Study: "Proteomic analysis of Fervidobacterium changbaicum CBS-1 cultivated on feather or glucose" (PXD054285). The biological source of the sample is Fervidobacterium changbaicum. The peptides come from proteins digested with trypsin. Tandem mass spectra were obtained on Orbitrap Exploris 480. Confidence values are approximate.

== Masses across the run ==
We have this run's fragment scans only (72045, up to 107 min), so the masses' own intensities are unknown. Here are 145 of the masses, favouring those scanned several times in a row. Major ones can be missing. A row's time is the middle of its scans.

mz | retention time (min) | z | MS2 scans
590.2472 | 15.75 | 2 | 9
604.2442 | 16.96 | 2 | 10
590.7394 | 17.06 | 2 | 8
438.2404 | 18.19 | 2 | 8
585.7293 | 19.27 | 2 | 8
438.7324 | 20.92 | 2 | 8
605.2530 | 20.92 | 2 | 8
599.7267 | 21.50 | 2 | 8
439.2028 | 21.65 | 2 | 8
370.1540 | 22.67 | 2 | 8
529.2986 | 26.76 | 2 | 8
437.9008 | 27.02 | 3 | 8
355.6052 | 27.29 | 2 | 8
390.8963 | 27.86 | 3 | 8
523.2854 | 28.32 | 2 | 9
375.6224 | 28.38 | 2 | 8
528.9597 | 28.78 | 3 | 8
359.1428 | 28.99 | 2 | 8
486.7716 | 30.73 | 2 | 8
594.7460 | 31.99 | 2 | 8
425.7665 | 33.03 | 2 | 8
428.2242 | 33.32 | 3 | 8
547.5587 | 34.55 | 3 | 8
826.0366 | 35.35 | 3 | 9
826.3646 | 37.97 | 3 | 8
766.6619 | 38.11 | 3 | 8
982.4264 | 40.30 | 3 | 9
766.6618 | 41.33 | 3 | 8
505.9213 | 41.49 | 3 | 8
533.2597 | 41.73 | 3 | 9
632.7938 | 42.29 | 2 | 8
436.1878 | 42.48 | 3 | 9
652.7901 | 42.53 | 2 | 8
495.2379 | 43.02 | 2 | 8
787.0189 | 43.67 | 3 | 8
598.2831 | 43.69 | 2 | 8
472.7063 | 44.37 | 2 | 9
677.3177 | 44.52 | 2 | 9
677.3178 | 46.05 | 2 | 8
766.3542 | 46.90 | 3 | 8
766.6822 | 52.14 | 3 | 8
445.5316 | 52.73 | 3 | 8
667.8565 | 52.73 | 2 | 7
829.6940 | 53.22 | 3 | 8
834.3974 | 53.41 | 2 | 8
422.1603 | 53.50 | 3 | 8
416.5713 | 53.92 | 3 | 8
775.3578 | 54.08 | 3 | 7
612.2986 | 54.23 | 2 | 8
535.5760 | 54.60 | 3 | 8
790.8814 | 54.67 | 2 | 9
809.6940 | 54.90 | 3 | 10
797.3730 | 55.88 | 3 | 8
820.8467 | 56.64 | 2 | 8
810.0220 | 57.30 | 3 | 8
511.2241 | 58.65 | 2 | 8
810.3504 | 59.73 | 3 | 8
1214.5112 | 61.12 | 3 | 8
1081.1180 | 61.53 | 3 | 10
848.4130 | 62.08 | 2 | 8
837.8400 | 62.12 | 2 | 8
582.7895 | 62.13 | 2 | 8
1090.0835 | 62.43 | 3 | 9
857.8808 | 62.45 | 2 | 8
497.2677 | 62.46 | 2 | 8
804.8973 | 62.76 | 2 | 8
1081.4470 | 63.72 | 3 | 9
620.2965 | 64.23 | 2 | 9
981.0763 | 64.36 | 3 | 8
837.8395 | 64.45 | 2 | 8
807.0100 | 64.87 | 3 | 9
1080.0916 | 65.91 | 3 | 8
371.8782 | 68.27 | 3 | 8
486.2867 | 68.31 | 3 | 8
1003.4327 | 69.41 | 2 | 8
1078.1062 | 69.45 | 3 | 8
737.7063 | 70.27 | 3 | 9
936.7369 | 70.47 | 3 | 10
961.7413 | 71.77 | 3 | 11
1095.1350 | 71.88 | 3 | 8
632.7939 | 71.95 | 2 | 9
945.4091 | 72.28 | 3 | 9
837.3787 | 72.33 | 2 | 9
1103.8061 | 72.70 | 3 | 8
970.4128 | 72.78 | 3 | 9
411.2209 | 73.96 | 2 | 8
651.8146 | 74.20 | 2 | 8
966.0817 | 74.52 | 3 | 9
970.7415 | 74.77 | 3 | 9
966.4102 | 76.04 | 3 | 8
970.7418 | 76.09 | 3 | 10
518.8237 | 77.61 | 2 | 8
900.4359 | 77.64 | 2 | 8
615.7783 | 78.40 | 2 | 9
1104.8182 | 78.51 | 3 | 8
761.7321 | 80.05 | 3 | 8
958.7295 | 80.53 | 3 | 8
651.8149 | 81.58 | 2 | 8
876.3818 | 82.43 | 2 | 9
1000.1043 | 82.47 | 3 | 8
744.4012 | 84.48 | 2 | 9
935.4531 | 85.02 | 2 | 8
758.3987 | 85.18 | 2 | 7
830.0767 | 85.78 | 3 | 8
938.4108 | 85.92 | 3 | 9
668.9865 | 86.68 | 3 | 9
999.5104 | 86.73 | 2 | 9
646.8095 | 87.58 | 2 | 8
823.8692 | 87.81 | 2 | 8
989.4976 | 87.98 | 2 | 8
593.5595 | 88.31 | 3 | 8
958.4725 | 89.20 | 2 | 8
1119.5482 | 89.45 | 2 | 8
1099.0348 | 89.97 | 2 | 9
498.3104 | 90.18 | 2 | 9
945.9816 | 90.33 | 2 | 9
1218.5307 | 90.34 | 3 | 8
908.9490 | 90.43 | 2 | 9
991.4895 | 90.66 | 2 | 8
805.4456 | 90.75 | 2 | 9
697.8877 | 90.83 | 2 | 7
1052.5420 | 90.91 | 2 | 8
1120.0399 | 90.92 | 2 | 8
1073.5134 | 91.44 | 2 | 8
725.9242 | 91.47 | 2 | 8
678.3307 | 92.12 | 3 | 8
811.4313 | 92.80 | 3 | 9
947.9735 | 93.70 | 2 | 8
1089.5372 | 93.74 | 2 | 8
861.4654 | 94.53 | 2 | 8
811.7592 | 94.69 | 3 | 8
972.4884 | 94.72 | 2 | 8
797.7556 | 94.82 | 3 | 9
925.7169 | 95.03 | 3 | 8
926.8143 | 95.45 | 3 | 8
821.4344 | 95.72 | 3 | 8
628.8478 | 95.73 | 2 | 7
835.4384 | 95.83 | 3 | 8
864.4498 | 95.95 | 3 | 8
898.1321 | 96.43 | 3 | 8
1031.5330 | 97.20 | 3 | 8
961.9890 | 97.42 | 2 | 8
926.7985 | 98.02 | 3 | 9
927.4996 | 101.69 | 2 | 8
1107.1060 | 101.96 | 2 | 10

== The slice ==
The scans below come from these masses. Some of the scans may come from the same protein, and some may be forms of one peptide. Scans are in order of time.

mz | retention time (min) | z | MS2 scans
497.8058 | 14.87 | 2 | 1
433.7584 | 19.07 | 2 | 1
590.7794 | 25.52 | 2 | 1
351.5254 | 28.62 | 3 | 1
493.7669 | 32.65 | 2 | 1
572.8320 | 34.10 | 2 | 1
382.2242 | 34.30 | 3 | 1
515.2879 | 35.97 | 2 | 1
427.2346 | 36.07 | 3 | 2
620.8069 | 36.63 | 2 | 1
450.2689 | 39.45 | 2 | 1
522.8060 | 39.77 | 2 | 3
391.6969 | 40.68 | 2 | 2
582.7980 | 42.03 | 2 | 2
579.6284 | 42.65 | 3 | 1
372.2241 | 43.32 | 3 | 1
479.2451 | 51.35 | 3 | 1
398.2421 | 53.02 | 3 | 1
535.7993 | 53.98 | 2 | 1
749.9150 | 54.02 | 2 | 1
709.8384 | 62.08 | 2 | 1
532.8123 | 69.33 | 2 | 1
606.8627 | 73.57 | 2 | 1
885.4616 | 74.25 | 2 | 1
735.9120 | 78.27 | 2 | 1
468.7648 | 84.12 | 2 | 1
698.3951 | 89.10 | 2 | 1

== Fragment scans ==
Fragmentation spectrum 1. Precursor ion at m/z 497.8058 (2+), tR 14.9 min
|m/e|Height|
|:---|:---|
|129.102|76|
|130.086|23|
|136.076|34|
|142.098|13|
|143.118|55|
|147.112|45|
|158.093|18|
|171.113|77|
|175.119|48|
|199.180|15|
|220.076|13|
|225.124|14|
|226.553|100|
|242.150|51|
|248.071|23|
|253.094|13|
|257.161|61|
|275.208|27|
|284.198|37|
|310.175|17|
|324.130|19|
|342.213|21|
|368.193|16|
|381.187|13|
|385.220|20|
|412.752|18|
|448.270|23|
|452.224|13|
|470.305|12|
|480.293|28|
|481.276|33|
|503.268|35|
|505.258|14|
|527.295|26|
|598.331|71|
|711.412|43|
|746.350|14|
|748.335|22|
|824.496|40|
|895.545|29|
Putative peptide: VALIAHDKK [0.99]
From: Methylglyoxal synthase (mgsA, A0ABX5QU04)
Matched peaks: 129.102 (y_1-18), 130.086 (y_1-17), 143.118 (a_2), 147.112 (y_1), 171.113 (b_2), 253.094 (HD internal), 275.208 (y_2), 284.198 (b_3), 324.130 (AHD internal), 381.187 (HDK internal), 412.752 (y_7^2), 448.270 (y_8^2), 452.224 (AHDK internal), 527.295 (y_4), 598.331 (y_5), 711.412 (y_6), 824.496 (y_7), 895.545 (y_8)

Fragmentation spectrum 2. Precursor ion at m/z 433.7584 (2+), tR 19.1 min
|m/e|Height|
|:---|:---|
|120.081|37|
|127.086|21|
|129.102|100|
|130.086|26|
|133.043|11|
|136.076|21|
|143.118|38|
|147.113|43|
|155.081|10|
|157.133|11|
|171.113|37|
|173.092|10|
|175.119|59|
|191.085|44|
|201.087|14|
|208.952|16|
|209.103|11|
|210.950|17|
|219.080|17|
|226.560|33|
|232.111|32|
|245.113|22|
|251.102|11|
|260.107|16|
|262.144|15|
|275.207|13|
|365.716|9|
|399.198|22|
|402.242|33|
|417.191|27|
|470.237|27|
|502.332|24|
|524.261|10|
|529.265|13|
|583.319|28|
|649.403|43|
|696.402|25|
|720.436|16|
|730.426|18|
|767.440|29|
Compared with scan 1, the neutral mass is about 128.09 Da lighter. Shared peaks include scan 1's b_2 and y_1. Moved by the same mass: scan 1's y_4 to 399.198 (y_3 here), y_5 to 470.237 (y_4 here), y_6 to 583.319 (y_5 here), y_7 to 696.402 (y_6 here), y_8 to 767.440 (y_7 here).
Putative peptide: VALIAHDK [0.99]
From: Methylglyoxal synthase (mgsA, A0ABX5QU04)
Matched peaks: 129.102 (y_1-18), 130.086 (y_1-17), 143.118 (a_2), 147.113 (y_1), 171.113 (b_2), 245.113 (y_2-17), 399.198 (y_3), 470.237 (y_4), 583.319 (y_5), 696.402 (y_6), 767.440 (y_7)

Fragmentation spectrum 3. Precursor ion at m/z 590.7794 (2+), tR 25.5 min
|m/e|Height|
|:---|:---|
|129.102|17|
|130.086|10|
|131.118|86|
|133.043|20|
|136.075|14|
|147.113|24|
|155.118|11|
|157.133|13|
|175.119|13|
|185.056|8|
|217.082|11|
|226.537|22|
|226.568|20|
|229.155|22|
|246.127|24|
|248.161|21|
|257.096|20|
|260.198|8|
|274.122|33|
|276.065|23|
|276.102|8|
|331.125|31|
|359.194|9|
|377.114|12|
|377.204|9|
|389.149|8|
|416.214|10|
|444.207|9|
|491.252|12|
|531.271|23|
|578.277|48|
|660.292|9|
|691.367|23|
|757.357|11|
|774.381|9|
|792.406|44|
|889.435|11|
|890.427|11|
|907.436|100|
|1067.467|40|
Putative peptide: LC[Carbamidomethyl]DTLSNETK [0.99]
From: SLH domain-containing protein (CBS1_02230, A0ABX5QR12)
Matched peaks: 129.102 (y_1-18), 130.086 (y_1-17), 133.043 (Imm-C(cam)), 147.113 (y_1), 217.082 (DT internal), 246.127 (a_2), 248.161 (y_2), 274.122 (b_2), 276.065 (C[Carbamidomethyl]D internal), 331.125 (SNE internal), 359.194 (y_3-18), 377.114 (C[Carbamidomethyl]DT internal), 377.204 (y_3), 389.149 (b_3), 416.214 (TLSN internal), 444.207 (LSNE internal), 578.277 (y_5), 691.367 (y_6), 792.406 (y_7), 889.435 (y_8-18), 907.436 (y_8), 1067.467 (y_9)

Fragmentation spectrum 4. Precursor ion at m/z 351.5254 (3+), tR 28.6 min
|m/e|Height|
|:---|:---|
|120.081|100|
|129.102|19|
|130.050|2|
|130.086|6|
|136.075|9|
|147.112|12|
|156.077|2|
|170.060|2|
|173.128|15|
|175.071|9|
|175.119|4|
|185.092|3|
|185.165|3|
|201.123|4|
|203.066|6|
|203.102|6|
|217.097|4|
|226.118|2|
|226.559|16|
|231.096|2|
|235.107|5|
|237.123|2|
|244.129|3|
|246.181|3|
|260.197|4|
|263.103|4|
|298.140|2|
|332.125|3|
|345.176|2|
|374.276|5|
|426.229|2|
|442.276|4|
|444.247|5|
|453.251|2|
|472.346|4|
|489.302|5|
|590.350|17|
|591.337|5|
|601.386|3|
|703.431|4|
Putative peptide: FDSLTDKVK [0.99]
From: SLH domain-containing protein (CBS1_02230, A0ABX5QR12)
Matched peaks: 120.081 (Imm-F), 129.102 (y_1-18), 130.086 (y_1-17), 147.112 (y_1), 173.128 (SL-28 internal), 175.071 (DS-28 internal), 201.123 (SL internal), 203.066 (DS internal), 235.107 (a_2), 244.129 (DK internal), 246.181 (y_2), 263.103 (b_2), 332.125 (b_3-18), 345.176 (TDK internal), 374.276 (y_3), 444.247 (y_8-18^2), 453.251 (y_8^2), 489.302 (y_4), 590.350 (y_5), 703.431 (y_6)

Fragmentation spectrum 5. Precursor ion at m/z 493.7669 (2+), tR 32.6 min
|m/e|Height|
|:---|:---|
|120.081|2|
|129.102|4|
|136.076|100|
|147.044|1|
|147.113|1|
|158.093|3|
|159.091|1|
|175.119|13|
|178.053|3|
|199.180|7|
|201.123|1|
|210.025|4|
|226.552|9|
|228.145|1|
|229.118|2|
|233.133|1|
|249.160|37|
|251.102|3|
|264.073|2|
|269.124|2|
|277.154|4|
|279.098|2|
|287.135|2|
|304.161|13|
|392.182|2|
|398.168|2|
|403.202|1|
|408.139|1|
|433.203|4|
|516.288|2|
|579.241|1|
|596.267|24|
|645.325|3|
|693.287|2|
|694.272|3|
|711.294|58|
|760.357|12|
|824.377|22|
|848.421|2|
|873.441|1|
Putative peptide: LIDEINNR [0.90]
From: SLH domain-containing protein (CBS1_02230, A0ABX5QR12)
Matched peaks: 158.093 (y_1-17), 175.119 (y_1), 199.180 (a_2), 403.202 (y_3), 516.288 (y_4), 645.325 (y_5), 760.357 (y_6), 873.441 (y_7)

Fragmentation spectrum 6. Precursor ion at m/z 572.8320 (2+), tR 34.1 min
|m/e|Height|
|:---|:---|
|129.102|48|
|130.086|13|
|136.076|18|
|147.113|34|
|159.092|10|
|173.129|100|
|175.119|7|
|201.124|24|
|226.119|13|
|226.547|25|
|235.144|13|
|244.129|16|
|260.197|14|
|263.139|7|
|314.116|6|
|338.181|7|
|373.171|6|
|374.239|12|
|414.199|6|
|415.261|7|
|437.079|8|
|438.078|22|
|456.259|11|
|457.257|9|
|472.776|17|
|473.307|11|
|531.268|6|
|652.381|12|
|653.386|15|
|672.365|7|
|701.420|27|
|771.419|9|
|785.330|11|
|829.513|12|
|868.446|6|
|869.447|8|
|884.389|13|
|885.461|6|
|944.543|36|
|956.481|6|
Putative peptide: SIDKEVVNLK [0.99]
From: SLH domain-containing protein (CBS1_02230, A0ABX5QR12)
Matched peaks: 129.102 (y_1-18), 130.086 (y_1-17), 147.113 (y_1), 173.129 (a_2), 201.124 (b_2), 244.129 (DK internal), 260.197 (y_2), 373.171 (DKE internal), 374.239 (y_3), 415.261 (y_7^2), 472.776 (y_8^2), 473.307 (y_4), 672.365 (b_6), 701.420 (y_6), 771.419 (b_7), 829.513 (y_7), 868.446 (b_8-17), 885.461 (b_8), 944.543 (y_8)

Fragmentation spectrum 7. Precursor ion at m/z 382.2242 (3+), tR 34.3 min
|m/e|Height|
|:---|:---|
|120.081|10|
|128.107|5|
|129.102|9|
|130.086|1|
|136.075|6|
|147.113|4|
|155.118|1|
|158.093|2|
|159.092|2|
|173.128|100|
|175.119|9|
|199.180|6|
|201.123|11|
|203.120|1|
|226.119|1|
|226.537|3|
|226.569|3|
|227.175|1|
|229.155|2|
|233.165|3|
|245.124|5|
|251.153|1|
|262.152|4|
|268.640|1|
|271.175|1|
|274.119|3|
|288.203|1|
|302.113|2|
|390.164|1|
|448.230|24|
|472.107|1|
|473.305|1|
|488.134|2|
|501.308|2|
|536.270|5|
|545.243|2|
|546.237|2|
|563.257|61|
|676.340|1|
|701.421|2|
The same neutral mass as scan 6, at another charge and at about the same time. The peaks in common include that scan's b_2, y_1, y_4 and y_6.
Putative peptide: SIDKEVVNLK [0.90]
From: SLH domain-containing protein (CBS1_02230, A0ABX5QR12)
Matched peaks: 129.102 (y_1-18), 130.086 (y_1-17), 147.113 (y_1), 173.128 (a_2), 201.123 (b_2), 473.305 (y_4), 701.421 (y_6)

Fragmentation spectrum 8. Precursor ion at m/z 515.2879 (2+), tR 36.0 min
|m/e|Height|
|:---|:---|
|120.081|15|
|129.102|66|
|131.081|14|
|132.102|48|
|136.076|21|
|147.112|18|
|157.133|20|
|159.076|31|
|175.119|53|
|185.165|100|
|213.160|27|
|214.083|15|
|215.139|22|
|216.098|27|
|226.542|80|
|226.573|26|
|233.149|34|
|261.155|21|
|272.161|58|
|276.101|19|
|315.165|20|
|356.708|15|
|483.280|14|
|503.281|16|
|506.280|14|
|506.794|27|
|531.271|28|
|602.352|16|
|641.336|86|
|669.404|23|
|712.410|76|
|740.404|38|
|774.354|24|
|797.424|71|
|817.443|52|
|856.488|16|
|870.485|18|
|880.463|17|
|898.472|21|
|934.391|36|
Putative peptide: AIRGENVGTL [0.99]
From: Uridylate kinase (pyrH, A0ABX5QRQ9)
Matched peaks: 132.102 (y_1), 157.133 (a_2), 215.139 (y_2-18), 233.149 (y_2), 272.161 (y_3-18), 503.281 (y_5), 506.280 (p-18^2), 641.336 (b_6), 712.410 (a_7), 740.404 (b_7), 797.424 (b_8), 880.463 (b_9-18), 898.472 (b_9)

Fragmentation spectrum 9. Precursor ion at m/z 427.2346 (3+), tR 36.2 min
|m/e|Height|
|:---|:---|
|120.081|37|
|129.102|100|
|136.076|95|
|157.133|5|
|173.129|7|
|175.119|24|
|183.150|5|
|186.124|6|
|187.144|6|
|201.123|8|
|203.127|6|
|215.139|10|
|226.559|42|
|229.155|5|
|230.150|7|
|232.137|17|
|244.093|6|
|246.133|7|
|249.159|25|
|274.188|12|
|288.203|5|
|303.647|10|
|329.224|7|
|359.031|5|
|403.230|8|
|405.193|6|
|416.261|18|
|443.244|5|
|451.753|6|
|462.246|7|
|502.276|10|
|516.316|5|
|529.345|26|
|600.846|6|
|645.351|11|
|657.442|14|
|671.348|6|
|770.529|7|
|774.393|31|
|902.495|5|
Putative peptide: not identified

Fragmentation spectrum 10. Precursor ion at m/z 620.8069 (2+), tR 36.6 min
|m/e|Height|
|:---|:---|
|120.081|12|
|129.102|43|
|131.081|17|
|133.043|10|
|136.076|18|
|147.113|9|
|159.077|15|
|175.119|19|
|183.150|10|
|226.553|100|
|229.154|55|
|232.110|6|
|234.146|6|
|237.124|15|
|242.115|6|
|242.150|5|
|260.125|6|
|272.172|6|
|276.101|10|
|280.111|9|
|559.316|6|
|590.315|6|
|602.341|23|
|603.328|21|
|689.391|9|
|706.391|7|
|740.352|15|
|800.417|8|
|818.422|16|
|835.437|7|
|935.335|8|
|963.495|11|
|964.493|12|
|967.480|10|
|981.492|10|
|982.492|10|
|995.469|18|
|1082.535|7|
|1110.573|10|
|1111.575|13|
Putative peptide: SATYEVENISK [0.99]
From: Probable membrane transporter protein (CBS1_03715, A0ABX5QRC9)
Matched peaks: 129.102 (y_1-18), 131.081 (a_2), 136.076 (Imm-Y), 147.113 (y_1), 159.077 (b_2), 234.146 (y_2), 242.115 (b_3-18), 260.125 (b_3), 590.315 (y_5), 689.391 (y_6), 800.417 (y_7-18), 818.422 (y_7), 981.492 (y_8), 982.492 (y_8+i), 1082.535 (y_9)

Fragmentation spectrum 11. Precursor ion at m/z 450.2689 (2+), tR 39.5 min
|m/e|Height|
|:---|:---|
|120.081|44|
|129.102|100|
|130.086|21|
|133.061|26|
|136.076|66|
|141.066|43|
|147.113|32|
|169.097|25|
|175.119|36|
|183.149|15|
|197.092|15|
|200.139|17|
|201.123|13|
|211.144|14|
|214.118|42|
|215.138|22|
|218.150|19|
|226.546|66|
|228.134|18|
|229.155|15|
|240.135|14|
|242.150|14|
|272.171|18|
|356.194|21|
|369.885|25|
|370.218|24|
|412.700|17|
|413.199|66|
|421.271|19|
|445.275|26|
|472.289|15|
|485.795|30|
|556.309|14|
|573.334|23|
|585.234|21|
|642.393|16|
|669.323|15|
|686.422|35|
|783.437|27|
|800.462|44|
Putative peptide: VNLQNLAK [0.99]
From: SLH domain-containing protein (CBS1_02230, A0ABX5QR12)
Matched peaks: 129.102 (y_1-18), 130.086 (y_1-17), 147.113 (y_1), 197.092 (b_2-17), 200.139 (y_2-18), 201.123 (y_2-17), 214.118 (b_2), 218.150 (y_2), 356.194 (NLQ internal), 445.275 (y_4), 556.309 (y_5-17), 573.334 (y_5), 686.422 (y_6), 783.437 (y_7-17), 800.462 (y_7)

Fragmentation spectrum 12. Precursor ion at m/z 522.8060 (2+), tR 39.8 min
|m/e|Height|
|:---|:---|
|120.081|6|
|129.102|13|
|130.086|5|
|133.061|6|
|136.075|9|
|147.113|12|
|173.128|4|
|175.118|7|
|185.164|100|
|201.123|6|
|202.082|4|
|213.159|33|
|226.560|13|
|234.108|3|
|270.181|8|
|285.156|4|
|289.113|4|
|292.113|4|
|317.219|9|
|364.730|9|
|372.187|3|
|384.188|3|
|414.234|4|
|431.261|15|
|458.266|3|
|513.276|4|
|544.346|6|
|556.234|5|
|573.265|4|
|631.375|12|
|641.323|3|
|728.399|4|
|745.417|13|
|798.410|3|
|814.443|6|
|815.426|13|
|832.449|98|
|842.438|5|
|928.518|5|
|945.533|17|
Putative peptide: VLSNSLNGIK [0.99]
From: SLH domain-containing protein (CBS1_02230, A0ABX5QR12)
Matched peaks: 129.102 (y_1-18), 130.086 (y_1-17), 147.113 (y_1), 173.128 (LS-28 internal), 185.164 (a_2), 201.123 (LS internal), 202.082 (SN internal), 213.159 (b_2), 285.156 (LNG internal), 289.113 (SNS internal), 317.219 (y_3), 372.187 (SLNG internal), 414.234 (b_4), 431.261 (y_4), 544.346 (y_5), 631.375 (y_6), 728.399 (b_7), 745.417 (y_7), 814.443 (y_8-18), 815.426 (y_8-17), 832.449 (y_8), 945.533 (y_9)

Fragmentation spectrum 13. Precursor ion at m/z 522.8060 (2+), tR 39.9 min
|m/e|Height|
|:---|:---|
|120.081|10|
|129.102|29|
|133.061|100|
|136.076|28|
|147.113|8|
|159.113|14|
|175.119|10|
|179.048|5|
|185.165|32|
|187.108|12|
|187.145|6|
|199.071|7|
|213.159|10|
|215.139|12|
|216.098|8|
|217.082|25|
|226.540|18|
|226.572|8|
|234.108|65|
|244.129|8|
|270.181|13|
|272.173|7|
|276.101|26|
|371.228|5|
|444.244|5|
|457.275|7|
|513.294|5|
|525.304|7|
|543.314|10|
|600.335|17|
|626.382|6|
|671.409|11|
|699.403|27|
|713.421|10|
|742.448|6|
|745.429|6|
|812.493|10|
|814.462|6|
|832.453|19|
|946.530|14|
Same precursor as scan 12 and at about the same time. The peaks in common include scan 12's b_2, y_1, y_7 and y_8.
Putative peptide: VLSNSLNGIK [0.90]
From: SLH domain-containing protein (CBS1_02230, A0ABX5QR12)
Matched peaks: 129.102 (y_1-18), 147.113 (y_1), 185.165 (a_2), 213.159 (b_2), 745.429 (y_7), 832.453 (y_8)

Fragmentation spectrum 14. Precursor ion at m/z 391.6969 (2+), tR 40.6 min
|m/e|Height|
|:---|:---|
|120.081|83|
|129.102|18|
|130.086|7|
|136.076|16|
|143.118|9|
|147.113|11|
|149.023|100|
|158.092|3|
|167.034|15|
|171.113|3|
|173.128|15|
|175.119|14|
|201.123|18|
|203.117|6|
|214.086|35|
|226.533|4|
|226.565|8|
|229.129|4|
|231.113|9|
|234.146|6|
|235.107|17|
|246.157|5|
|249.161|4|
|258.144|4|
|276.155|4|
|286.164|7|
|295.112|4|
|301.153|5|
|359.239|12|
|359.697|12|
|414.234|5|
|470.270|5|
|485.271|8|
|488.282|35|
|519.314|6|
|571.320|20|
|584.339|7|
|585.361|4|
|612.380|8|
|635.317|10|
Putative peptide: no peptide assigned

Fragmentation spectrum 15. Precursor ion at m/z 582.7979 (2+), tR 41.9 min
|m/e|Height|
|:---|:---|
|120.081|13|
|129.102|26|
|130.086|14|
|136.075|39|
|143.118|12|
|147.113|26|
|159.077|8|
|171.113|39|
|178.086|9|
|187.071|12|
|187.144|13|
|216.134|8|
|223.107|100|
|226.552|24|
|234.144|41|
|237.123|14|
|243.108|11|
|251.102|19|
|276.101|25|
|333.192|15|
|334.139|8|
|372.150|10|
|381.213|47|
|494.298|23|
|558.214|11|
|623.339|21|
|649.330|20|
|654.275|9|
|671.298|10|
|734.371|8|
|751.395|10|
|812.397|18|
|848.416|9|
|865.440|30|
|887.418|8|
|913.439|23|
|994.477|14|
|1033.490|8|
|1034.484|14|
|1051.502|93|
Putative peptide: IGENQEIFSK [0.99]
From: SLH domain-containing protein (CBS1_02230, A0ABX5QR12)
Matched peaks: 120.081 (Imm-F), 129.102 (y_1-18), 130.086 (y_1-17), 143.118 (a_2), 147.113 (y_1), 159.077 (GE-28 internal), 171.113 (b_2), 187.071 (GE internal), 216.134 (y_2-18), 234.144 (y_2), 243.108 (NQ internal), 372.150 (ENQ internal), 381.213 (y_3), 494.298 (y_4), 623.339 (y_5), 654.275 (b_6-17), 671.298 (b_6), 734.371 (y_6-17), 751.395 (y_6), 848.416 (y_7-17), 865.440 (y_7), 913.439 (b_8-18), 994.477 (y_8), 1033.490 (y_9-18), 1034.484 (y_9-17), 1051.502 (y_9)

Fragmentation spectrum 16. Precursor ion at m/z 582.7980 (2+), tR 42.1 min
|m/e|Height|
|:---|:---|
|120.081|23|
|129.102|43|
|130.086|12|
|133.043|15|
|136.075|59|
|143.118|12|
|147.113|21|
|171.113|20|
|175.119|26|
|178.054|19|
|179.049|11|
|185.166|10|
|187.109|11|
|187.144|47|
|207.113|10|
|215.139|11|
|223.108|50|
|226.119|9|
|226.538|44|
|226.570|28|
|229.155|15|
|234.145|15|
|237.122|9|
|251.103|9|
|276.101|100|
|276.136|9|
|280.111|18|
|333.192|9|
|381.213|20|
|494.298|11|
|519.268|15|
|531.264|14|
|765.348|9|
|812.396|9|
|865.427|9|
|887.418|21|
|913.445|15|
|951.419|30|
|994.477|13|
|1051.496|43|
Same precursor as scan 15 and at about the same time. The peaks in common include that scan's b_2, y_1, y_2, y_3, y_4, y_8 and y_9.
Putative peptide: IGENQEIFSK [0.99]
From: SLH domain-containing protein (CBS1_02230, A0ABX5QR12)
Matched peaks: 120.081 (Imm-F), 129.102 (y_1-18), 130.086 (y_1-17), 143.118 (a_2), 147.113 (y_1), 171.113 (b_2), 234.145 (y_2), 381.213 (y_3), 494.298 (y_4), 913.445 (b_8-18), 994.477 (y_8), 1051.496 (y_9)

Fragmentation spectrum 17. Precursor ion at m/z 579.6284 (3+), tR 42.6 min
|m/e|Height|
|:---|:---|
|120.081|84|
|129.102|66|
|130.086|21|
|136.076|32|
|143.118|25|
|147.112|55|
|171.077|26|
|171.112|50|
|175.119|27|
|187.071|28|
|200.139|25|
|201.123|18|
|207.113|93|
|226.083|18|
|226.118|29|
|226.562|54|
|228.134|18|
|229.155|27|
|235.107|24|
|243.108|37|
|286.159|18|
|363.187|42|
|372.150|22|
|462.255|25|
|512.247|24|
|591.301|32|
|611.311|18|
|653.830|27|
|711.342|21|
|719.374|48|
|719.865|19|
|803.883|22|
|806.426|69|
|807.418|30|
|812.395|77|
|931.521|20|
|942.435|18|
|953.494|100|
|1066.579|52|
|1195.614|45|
Relative to scan 16, this peptide measures about 572.28 Da heavier. Shared peaks include that scan's b_2 and y_1. Shifted by that mass: that scan's y_2 to 806.426 (y_7 here), y_3 to 953.494 (y_8 here), y_4 to 1066.579 (y_9 here).
Putative peptide: IGENQEIFSKEVSEK [0.99]
From: SLH domain-containing protein (CBS1_02230, A0ABX5QR12)
Matched peaks: 120.081 (Imm-F), 129.102 (y_1-18), 130.086 (y_1-17), 143.118 (a_2), 147.112 (y_1), 171.112 (b_2), 187.071 (GE internal), 207.113 (FS-28 internal), 235.107 (FS internal), 243.108 (NQ internal), 363.187 (y_3), 372.150 (ENQ internal), 462.255 (y_4), 591.301 (y_5), 653.830 (y_11-17^2), 719.374 (y_12^2), 803.883 (y_14-17^2), 806.426 (y_7), 812.395 (y_14^2), 953.494 (y_8), 1066.579 (y_9), 1195.614 (y_10)

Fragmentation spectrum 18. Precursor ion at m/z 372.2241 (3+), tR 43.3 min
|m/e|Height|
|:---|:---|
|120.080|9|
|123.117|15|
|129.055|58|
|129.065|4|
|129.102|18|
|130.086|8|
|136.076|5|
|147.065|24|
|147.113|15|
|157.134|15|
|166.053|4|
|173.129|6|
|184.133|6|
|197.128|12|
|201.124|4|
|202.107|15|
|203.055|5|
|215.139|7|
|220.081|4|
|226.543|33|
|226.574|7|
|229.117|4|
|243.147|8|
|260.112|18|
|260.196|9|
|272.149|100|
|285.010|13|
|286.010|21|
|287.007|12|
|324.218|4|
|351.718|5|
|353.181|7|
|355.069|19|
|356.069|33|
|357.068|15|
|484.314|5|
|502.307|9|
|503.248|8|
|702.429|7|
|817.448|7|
Putative peptide: ALLDSIAQRK [0.80]; or other [0.20]
From: Tetratricopeptide repeat-containing protein (CBS1_02190, A0ABX5QQE9), if the peptide is right
Matched peaks: 129.102 (y_1-18), 130.086 (y_1-17), 147.113 (y_1), 157.134 (a_2), 243.147 (y_4-17^2), 351.718 (y_6^2), 502.307 (y_4), 702.429 (y_6), 817.448 (y_7)

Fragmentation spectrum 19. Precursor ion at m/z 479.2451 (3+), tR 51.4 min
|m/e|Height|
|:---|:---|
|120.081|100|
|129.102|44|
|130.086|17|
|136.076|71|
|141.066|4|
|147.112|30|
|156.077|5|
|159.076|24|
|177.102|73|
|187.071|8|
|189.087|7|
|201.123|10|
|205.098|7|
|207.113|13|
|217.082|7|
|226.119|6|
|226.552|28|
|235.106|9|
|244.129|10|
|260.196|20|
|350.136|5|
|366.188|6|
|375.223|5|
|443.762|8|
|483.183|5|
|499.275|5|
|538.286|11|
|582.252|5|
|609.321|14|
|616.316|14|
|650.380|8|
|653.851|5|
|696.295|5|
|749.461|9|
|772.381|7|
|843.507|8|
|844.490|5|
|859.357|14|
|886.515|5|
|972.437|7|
Putative peptide: GFSEEHVNYLIK [0.99]
From: Uridylate kinase (pyrH, A0ABX5QRQ9)
Matched peaks: 120.081 (Imm-F), 129.102 (y_1-18), 130.086 (y_1-17), 136.076 (Imm-Y), 147.112 (y_1), 177.102 (a_2), 189.087 (SE-28 internal), 205.098 (b_2), 207.113 (FS-28 internal), 217.082 (SE internal), 235.106 (FS internal), 260.196 (y_2), 443.762 (y_7^2), 483.183 (SEEH internal), 499.275 (y_8-18^2), 616.316 (y_10^2), 650.380 (y_5), 749.461 (y_6), 886.515 (y_7)

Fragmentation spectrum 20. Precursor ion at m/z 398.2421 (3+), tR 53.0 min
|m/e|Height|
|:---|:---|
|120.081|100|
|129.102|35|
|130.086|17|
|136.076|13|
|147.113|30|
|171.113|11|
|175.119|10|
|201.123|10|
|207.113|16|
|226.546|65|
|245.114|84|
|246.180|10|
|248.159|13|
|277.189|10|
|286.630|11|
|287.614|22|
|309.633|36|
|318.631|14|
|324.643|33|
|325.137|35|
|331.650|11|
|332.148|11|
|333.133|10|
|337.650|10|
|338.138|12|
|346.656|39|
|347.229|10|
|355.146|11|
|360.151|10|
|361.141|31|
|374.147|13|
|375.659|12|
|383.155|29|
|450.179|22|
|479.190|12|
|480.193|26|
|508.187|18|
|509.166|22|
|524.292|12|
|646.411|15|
Putative peptide: KKLDLAMFVK [0.90]
From: Methylglyoxal synthase (mgsA, A0ABX5QU04)
Matched peaks: 120.081 (Imm-F), 129.102 (b_2^2), 130.086 (y_1-17), 147.113 (y_1), 246.180 (y_2), 524.292 (y_4)

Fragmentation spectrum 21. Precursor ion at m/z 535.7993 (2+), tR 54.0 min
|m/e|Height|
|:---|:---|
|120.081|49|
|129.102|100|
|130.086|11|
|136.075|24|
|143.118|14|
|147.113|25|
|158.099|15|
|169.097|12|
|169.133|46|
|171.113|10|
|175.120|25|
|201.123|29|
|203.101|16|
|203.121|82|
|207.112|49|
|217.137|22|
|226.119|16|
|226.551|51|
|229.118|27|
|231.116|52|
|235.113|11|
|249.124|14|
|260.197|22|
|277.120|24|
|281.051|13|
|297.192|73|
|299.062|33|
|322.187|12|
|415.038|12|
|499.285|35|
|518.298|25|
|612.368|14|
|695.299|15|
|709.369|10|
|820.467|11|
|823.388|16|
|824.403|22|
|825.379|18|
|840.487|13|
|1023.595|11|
Putative peptide: MVVELPAKPS [0.75]; or other [0.25]
From: Tetratricopeptide repeat-containing protein (CBS1_02190, A0ABX5QQE9), if the peptide is right
Matched peaks: 203.101 (y_2), 203.121 (a_2), 231.116 (b_2), 499.285 (y_5), 612.368 (y_6), 840.487 (y_8)

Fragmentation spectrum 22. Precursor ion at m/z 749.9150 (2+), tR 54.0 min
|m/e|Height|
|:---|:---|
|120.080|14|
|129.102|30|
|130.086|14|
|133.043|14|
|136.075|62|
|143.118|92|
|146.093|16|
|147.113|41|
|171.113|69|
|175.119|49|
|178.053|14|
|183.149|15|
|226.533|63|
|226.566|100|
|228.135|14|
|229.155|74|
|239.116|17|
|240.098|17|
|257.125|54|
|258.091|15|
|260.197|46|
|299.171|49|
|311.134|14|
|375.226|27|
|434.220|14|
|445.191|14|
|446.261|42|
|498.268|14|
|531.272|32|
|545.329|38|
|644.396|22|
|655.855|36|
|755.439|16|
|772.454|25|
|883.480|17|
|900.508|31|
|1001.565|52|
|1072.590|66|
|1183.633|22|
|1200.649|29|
Putative peptide: AVQQATQQVVADLK [0.99]
From: SLH domain-containing protein (CBS1_02230, A0ABX5QR12)
Matched peaks: 129.102 (y_1-18), 130.086 (y_1-17), 143.118 (a_2), 147.113 (y_1), 171.113 (b_2), 228.135 (VQ internal), 257.125 (QQ internal), 260.197 (y_2), 299.171 (b_3), 375.226 (y_3), 446.261 (y_4), 498.268 (b_5), 545.329 (y_5), 644.396 (y_6), 655.855 (y_12-18^2), 755.439 (y_7-17), 772.454 (y_7), 883.480 (y_8-17), 900.508 (y_8), 1001.565 (y_9), 1072.590 (y_10), 1183.633 (y_11-17), 1200.649 (y_11)

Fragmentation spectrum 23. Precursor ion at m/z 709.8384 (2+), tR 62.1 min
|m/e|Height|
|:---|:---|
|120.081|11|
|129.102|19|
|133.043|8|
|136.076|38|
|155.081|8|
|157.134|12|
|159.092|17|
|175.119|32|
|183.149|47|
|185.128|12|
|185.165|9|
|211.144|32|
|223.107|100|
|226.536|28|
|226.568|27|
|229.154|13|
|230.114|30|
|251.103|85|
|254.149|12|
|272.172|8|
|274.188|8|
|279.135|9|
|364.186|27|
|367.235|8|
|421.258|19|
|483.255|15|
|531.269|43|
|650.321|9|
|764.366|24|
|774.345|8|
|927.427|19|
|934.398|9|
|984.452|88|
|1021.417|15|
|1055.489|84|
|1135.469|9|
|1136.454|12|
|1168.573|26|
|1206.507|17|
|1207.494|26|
Putative peptide: SYLAGYNNDFVR [0.99]
From: Tetratricopeptide repeat-containing protein (CBS1_02190, A0ABX5QQE9)
Matched peaks: 120.081 (Imm-F), 136.076 (Imm-Y), 157.134 (LA-28 internal), 175.119 (y_1), 185.128 (LA internal), 223.107 (a_2), 251.103 (b_2), 274.188 (y_2), 364.186 (b_3), 421.258 (y_3), 650.321 (y_5), 764.366 (y_6), 927.427 (y_7), 984.452 (y_8), 1055.489 (y_9), 1168.573 (y_10)

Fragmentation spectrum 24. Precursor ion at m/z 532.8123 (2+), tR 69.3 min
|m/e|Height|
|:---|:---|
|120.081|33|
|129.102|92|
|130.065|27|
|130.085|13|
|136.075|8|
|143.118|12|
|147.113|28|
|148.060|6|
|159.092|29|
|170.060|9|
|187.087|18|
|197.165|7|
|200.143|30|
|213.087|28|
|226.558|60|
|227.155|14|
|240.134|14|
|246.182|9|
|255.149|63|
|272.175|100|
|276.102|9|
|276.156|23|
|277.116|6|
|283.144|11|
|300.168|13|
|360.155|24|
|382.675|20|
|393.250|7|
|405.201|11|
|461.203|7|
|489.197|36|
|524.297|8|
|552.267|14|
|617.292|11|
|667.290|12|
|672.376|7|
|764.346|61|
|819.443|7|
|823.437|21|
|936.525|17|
Relative to scan 20, this peptide measures about 128.09 Da lighter. The peaks in common include scan 20's y_1, y_2 and y_4.
Putative peptide: KLDLAMFVK [0.99]
From: Methylglyoxal synthase (mgsA, A0ABX5QU04)
Matched peaks: 120.081 (Imm-F), 129.102 (y_1-18), 130.085 (y_1-17), 147.113 (y_1), 246.182 (y_2), 393.250 (y_3), 524.297 (y_4), 672.376 (b_6), 819.443 (b_7), 823.437 (y_7), 936.525 (y_8)

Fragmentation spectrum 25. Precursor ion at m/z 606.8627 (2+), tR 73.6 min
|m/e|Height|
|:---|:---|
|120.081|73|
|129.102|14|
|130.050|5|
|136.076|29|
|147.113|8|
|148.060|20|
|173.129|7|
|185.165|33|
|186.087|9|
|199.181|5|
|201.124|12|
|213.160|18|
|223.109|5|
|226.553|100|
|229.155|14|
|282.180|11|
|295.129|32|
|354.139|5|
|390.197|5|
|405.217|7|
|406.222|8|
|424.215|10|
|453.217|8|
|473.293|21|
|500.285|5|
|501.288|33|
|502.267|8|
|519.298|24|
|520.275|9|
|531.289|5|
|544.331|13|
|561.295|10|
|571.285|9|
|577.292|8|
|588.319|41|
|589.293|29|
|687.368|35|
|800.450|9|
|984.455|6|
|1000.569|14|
Putative peptide: VLSIIPSINEK [0.99]
From: SLH domain-containing protein (CBS1_02230, A0ABX5QR12)
Matched peaks: 129.102 (y_1-18), 147.113 (y_1), 185.165 (a_2), 213.160 (b_2), 282.180 (b_3-18), 390.197 (y_3), 687.368 (y_6), 800.450 (y_7), 1000.569 (y_9)

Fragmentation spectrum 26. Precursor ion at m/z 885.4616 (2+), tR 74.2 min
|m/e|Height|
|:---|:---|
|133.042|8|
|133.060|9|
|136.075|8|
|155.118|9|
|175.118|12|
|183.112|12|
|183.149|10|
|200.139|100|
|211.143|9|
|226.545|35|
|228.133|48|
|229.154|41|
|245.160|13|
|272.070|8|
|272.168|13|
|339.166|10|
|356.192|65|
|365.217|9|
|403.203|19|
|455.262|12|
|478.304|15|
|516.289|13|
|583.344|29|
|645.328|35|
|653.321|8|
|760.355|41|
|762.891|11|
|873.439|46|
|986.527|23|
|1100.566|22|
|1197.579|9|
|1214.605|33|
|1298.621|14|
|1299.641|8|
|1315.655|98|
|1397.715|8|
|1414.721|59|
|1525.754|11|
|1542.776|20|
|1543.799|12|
Against scan 5, the neutral mass is about 783.39 Da heavier. The peaks in common include scan 5's y_1, y_3, y_4, y_5, y_6 and y_7.
Putative peptide: NIQVTNNLIDEINNR [0.99]
From: SLH domain-containing protein (CBS1_02230, A0ABX5QR12)
Matched peaks: 175.118 (y_1), 200.139 (a_2), 228.133 (b_2), 339.166 (b_3-17), 356.192 (b_3), 403.203 (y_3), 455.262 (b_4), 516.289 (y_4), 645.328 (y_5), 653.321 (b_6-17), 760.355 (y_6), 762.891 (y_13-18^2), 873.439 (y_7), 986.527 (y_8), 1100.566 (y_9), 1197.579 (y_10-17), 1214.605 (y_10), 1298.621 (y_11-17), 1315.655 (y_11), 1414.721 (y_12), 1525.754 (y_13-17), 1542.776 (y_13)

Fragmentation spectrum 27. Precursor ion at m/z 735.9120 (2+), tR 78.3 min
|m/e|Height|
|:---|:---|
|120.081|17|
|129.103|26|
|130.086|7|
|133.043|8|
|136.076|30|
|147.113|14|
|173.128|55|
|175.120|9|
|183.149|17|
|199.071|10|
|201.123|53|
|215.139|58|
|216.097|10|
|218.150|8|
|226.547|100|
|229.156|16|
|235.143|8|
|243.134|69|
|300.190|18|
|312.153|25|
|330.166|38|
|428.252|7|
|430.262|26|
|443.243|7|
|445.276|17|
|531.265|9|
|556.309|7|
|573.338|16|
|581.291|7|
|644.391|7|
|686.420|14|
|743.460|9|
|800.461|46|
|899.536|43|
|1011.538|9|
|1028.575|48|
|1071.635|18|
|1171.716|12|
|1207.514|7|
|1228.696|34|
Relative to scan 11, the neutral mass is about 571.29 Da heavier. Shared peaks include that scan's y_1, y_2, y_4, y_5, y_6 and y_7.
Putative peptide: LESLEVNLQNLAK [0.99]
From: SLH domain-containing protein (CBS1_02230, A0ABX5QR12)
Matched peaks: 129.103 (y_1-18), 130.086 (y_1-17), 147.113 (y_1), 201.123 (y_2-17), 215.139 (a_2), 218.150 (y_2), 243.134 (b_2), 312.153 (b_3-18), 330.166 (b_3), 428.252 (y_4-17), 445.276 (y_4), 556.309 (y_5-17), 573.338 (y_5), 686.420 (y_6), 800.461 (y_7), 899.536 (y_8), 1011.538 (y_9-17), 1028.575 (y_9), 1228.696 (y_11)

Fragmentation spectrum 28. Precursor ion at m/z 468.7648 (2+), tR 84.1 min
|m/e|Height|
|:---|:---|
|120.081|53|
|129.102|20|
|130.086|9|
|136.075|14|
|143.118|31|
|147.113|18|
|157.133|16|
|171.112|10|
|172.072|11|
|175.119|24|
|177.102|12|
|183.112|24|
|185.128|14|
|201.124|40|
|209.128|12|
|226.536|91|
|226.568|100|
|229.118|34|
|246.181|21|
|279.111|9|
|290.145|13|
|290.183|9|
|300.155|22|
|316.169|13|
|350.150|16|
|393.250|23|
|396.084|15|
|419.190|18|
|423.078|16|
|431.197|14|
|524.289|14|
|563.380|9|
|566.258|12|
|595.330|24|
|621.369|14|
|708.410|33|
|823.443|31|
Relative to scan 24, the neutral mass is about 128.10 Da lighter. Recurring here: scan 24's y_1, y_2, y_3, y_4 and y_7.
Putative peptide: LDLAMFVK [0.99]
From: Methylglyoxal synthase (mgsA, A0ABX5QU04)
Matched peaks: 120.081 (Imm-F), 129.102 (y_1-18), 130.086 (y_1-17), 147.113 (y_1), 201.124 (a_2), 229.118 (b_2), 246.181 (y_2), 300.155 (DLA internal), 316.169 (LAM internal), 393.250 (y_3), 431.197 (DLAM internal), 524.289 (y_4), 595.330 (y_5), 708.410 (y_6), 823.443 (y_7)

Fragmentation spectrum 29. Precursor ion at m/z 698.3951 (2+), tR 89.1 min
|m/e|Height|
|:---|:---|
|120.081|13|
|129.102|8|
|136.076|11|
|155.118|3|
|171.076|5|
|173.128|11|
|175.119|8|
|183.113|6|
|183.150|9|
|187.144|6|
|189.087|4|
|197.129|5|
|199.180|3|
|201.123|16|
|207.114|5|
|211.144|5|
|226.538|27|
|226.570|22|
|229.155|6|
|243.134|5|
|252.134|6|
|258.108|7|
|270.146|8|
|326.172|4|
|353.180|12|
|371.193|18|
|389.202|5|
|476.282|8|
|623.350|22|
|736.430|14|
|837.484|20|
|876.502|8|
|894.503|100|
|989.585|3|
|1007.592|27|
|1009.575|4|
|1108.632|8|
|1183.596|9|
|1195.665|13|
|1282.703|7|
Putative peptide: LSSTIGTIFSTLR [0.99]
From: Probable membrane transporter protein (CBS1_03715, A0ABX5QRC9)
Matched peaks: 120.081 (Imm-F), 171.076 (ST-18 internal), 173.128 (a_2), 175.119 (y_1), 183.113 (b_2-18), 189.087 (ST internal), 201.123 (b_2), 270.146 (b_3-18), 371.193 (b_4-18), 389.202 (b_4), 476.282 (y_4), 623.350 (y_5), 736.430 (y_6), 837.484 (y_7), 876.502 (y_8-18), 894.503 (y_8), 989.585 (y_9-18), 1007.592 (y_9), 1108.632 (y_10), 1195.665 (y_11), 1282.703 (y_12)

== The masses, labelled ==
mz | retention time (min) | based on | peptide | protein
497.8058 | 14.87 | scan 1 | VALIAHDKK | mgsA
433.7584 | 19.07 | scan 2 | VALIAHDK | mgsA
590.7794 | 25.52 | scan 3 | LC[Carbamidomethyl]DTLSNETK | SLH domain-containing protein (A0ABX5QR12)
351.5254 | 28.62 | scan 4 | FDSLTDKVK | SLH domain-containing protein (A0ABX5QR12)
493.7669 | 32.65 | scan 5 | LIDEINNR | SLH domain-containing protein (A0ABX5QR12)
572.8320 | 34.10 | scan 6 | SIDKEVVNLK | SLH domain-containing protein (A0ABX5QR12)
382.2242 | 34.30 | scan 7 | SIDKEVVNLK | SLH domain-containing protein (A0ABX5QR12)
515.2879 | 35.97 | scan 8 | AIRGENVGTL | pyrH
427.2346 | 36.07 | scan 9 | unknown | -
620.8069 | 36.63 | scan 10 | SATYEVENISK | Probable membrane transporter protein (A0ABX5QRC9)
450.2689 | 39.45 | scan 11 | VNLQNLAK | SLH domain-containing protein (A0ABX5QR12)
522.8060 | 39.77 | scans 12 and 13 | VLSNSLNGIK | SLH domain-containing protein (A0ABX5QR12)
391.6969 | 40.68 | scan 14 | unknown | -
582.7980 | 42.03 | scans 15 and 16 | IGENQEIFSK | SLH domain-containing protein (A0ABX5QR12)
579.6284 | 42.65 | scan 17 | IGENQEIFSKEVSEK | SLH domain-containing protein (A0ABX5QR12)
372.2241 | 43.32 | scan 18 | ALLDSIAQRK (uncertain) | Tetratricopeptide repeat-containing protein (A0ABX5QQE9), if the peptide is right
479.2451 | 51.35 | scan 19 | GFSEEHVNYLIK | pyrH
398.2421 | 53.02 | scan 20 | KKLDLAMFVK | mgsA
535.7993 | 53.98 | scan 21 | MVVELPAKPS (uncertain) | Tetratricopeptide repeat-containing protein (A0ABX5QQE9), if the peptide is right
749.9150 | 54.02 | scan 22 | AVQQATQQVVADLK | SLH domain-containing protein (A0ABX5QR12)
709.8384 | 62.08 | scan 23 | SYLAGYNNDFVR | Tetratricopeptide repeat-containing protein (A0ABX5QQE9)
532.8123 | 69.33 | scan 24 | KLDLAMFVK | mgsA
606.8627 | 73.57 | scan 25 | VLSIIPSINEK | SLH domain-containing protein (A0ABX5QR12)
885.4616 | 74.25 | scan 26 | NIQVTNNLIDEINNR | SLH domain-containing protein (A0ABX5QR12)
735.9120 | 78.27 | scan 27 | LESLEVNLQNLAK | SLH domain-containing protein (A0ABX5QR12)
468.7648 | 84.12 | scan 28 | LDLAMFVK | mgsA
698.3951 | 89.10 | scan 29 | LSSTIGTIFSTLR | Probable membrane transporter protein (A0ABX5QRC9)

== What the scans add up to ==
- Scans 1, 2, 20, 24 and 28: 5 peptides of Methylglyoxal synthase (mgsA, A0ABX5QU04). These scans cover residues 6-23 of its 137 residues.
- Scans 3, 4, 5, 6, 7, 11, 12, 13, 15, 16, 17, 22, 25, 26 and 27: 12 peptides of SLH domain-containing protein (CBS1_02230, A0ABX5QR12). These scans cover residues 672-690, 703-775 and 791-805 of its 1020 residues.
- Scans 8 and 19: 2 peptides of Uridylate kinase (pyrH, A0ABX5QRQ9). These scans cover residues 21-32 and 220-229 of its 234 residues.
- Scans 10 and 29: 2 peptides of Probable membrane transporter protein (CBS1_03715, A0ABX5QRC9). These scans cover residues 53-65 and 126-136 of its 256 residues.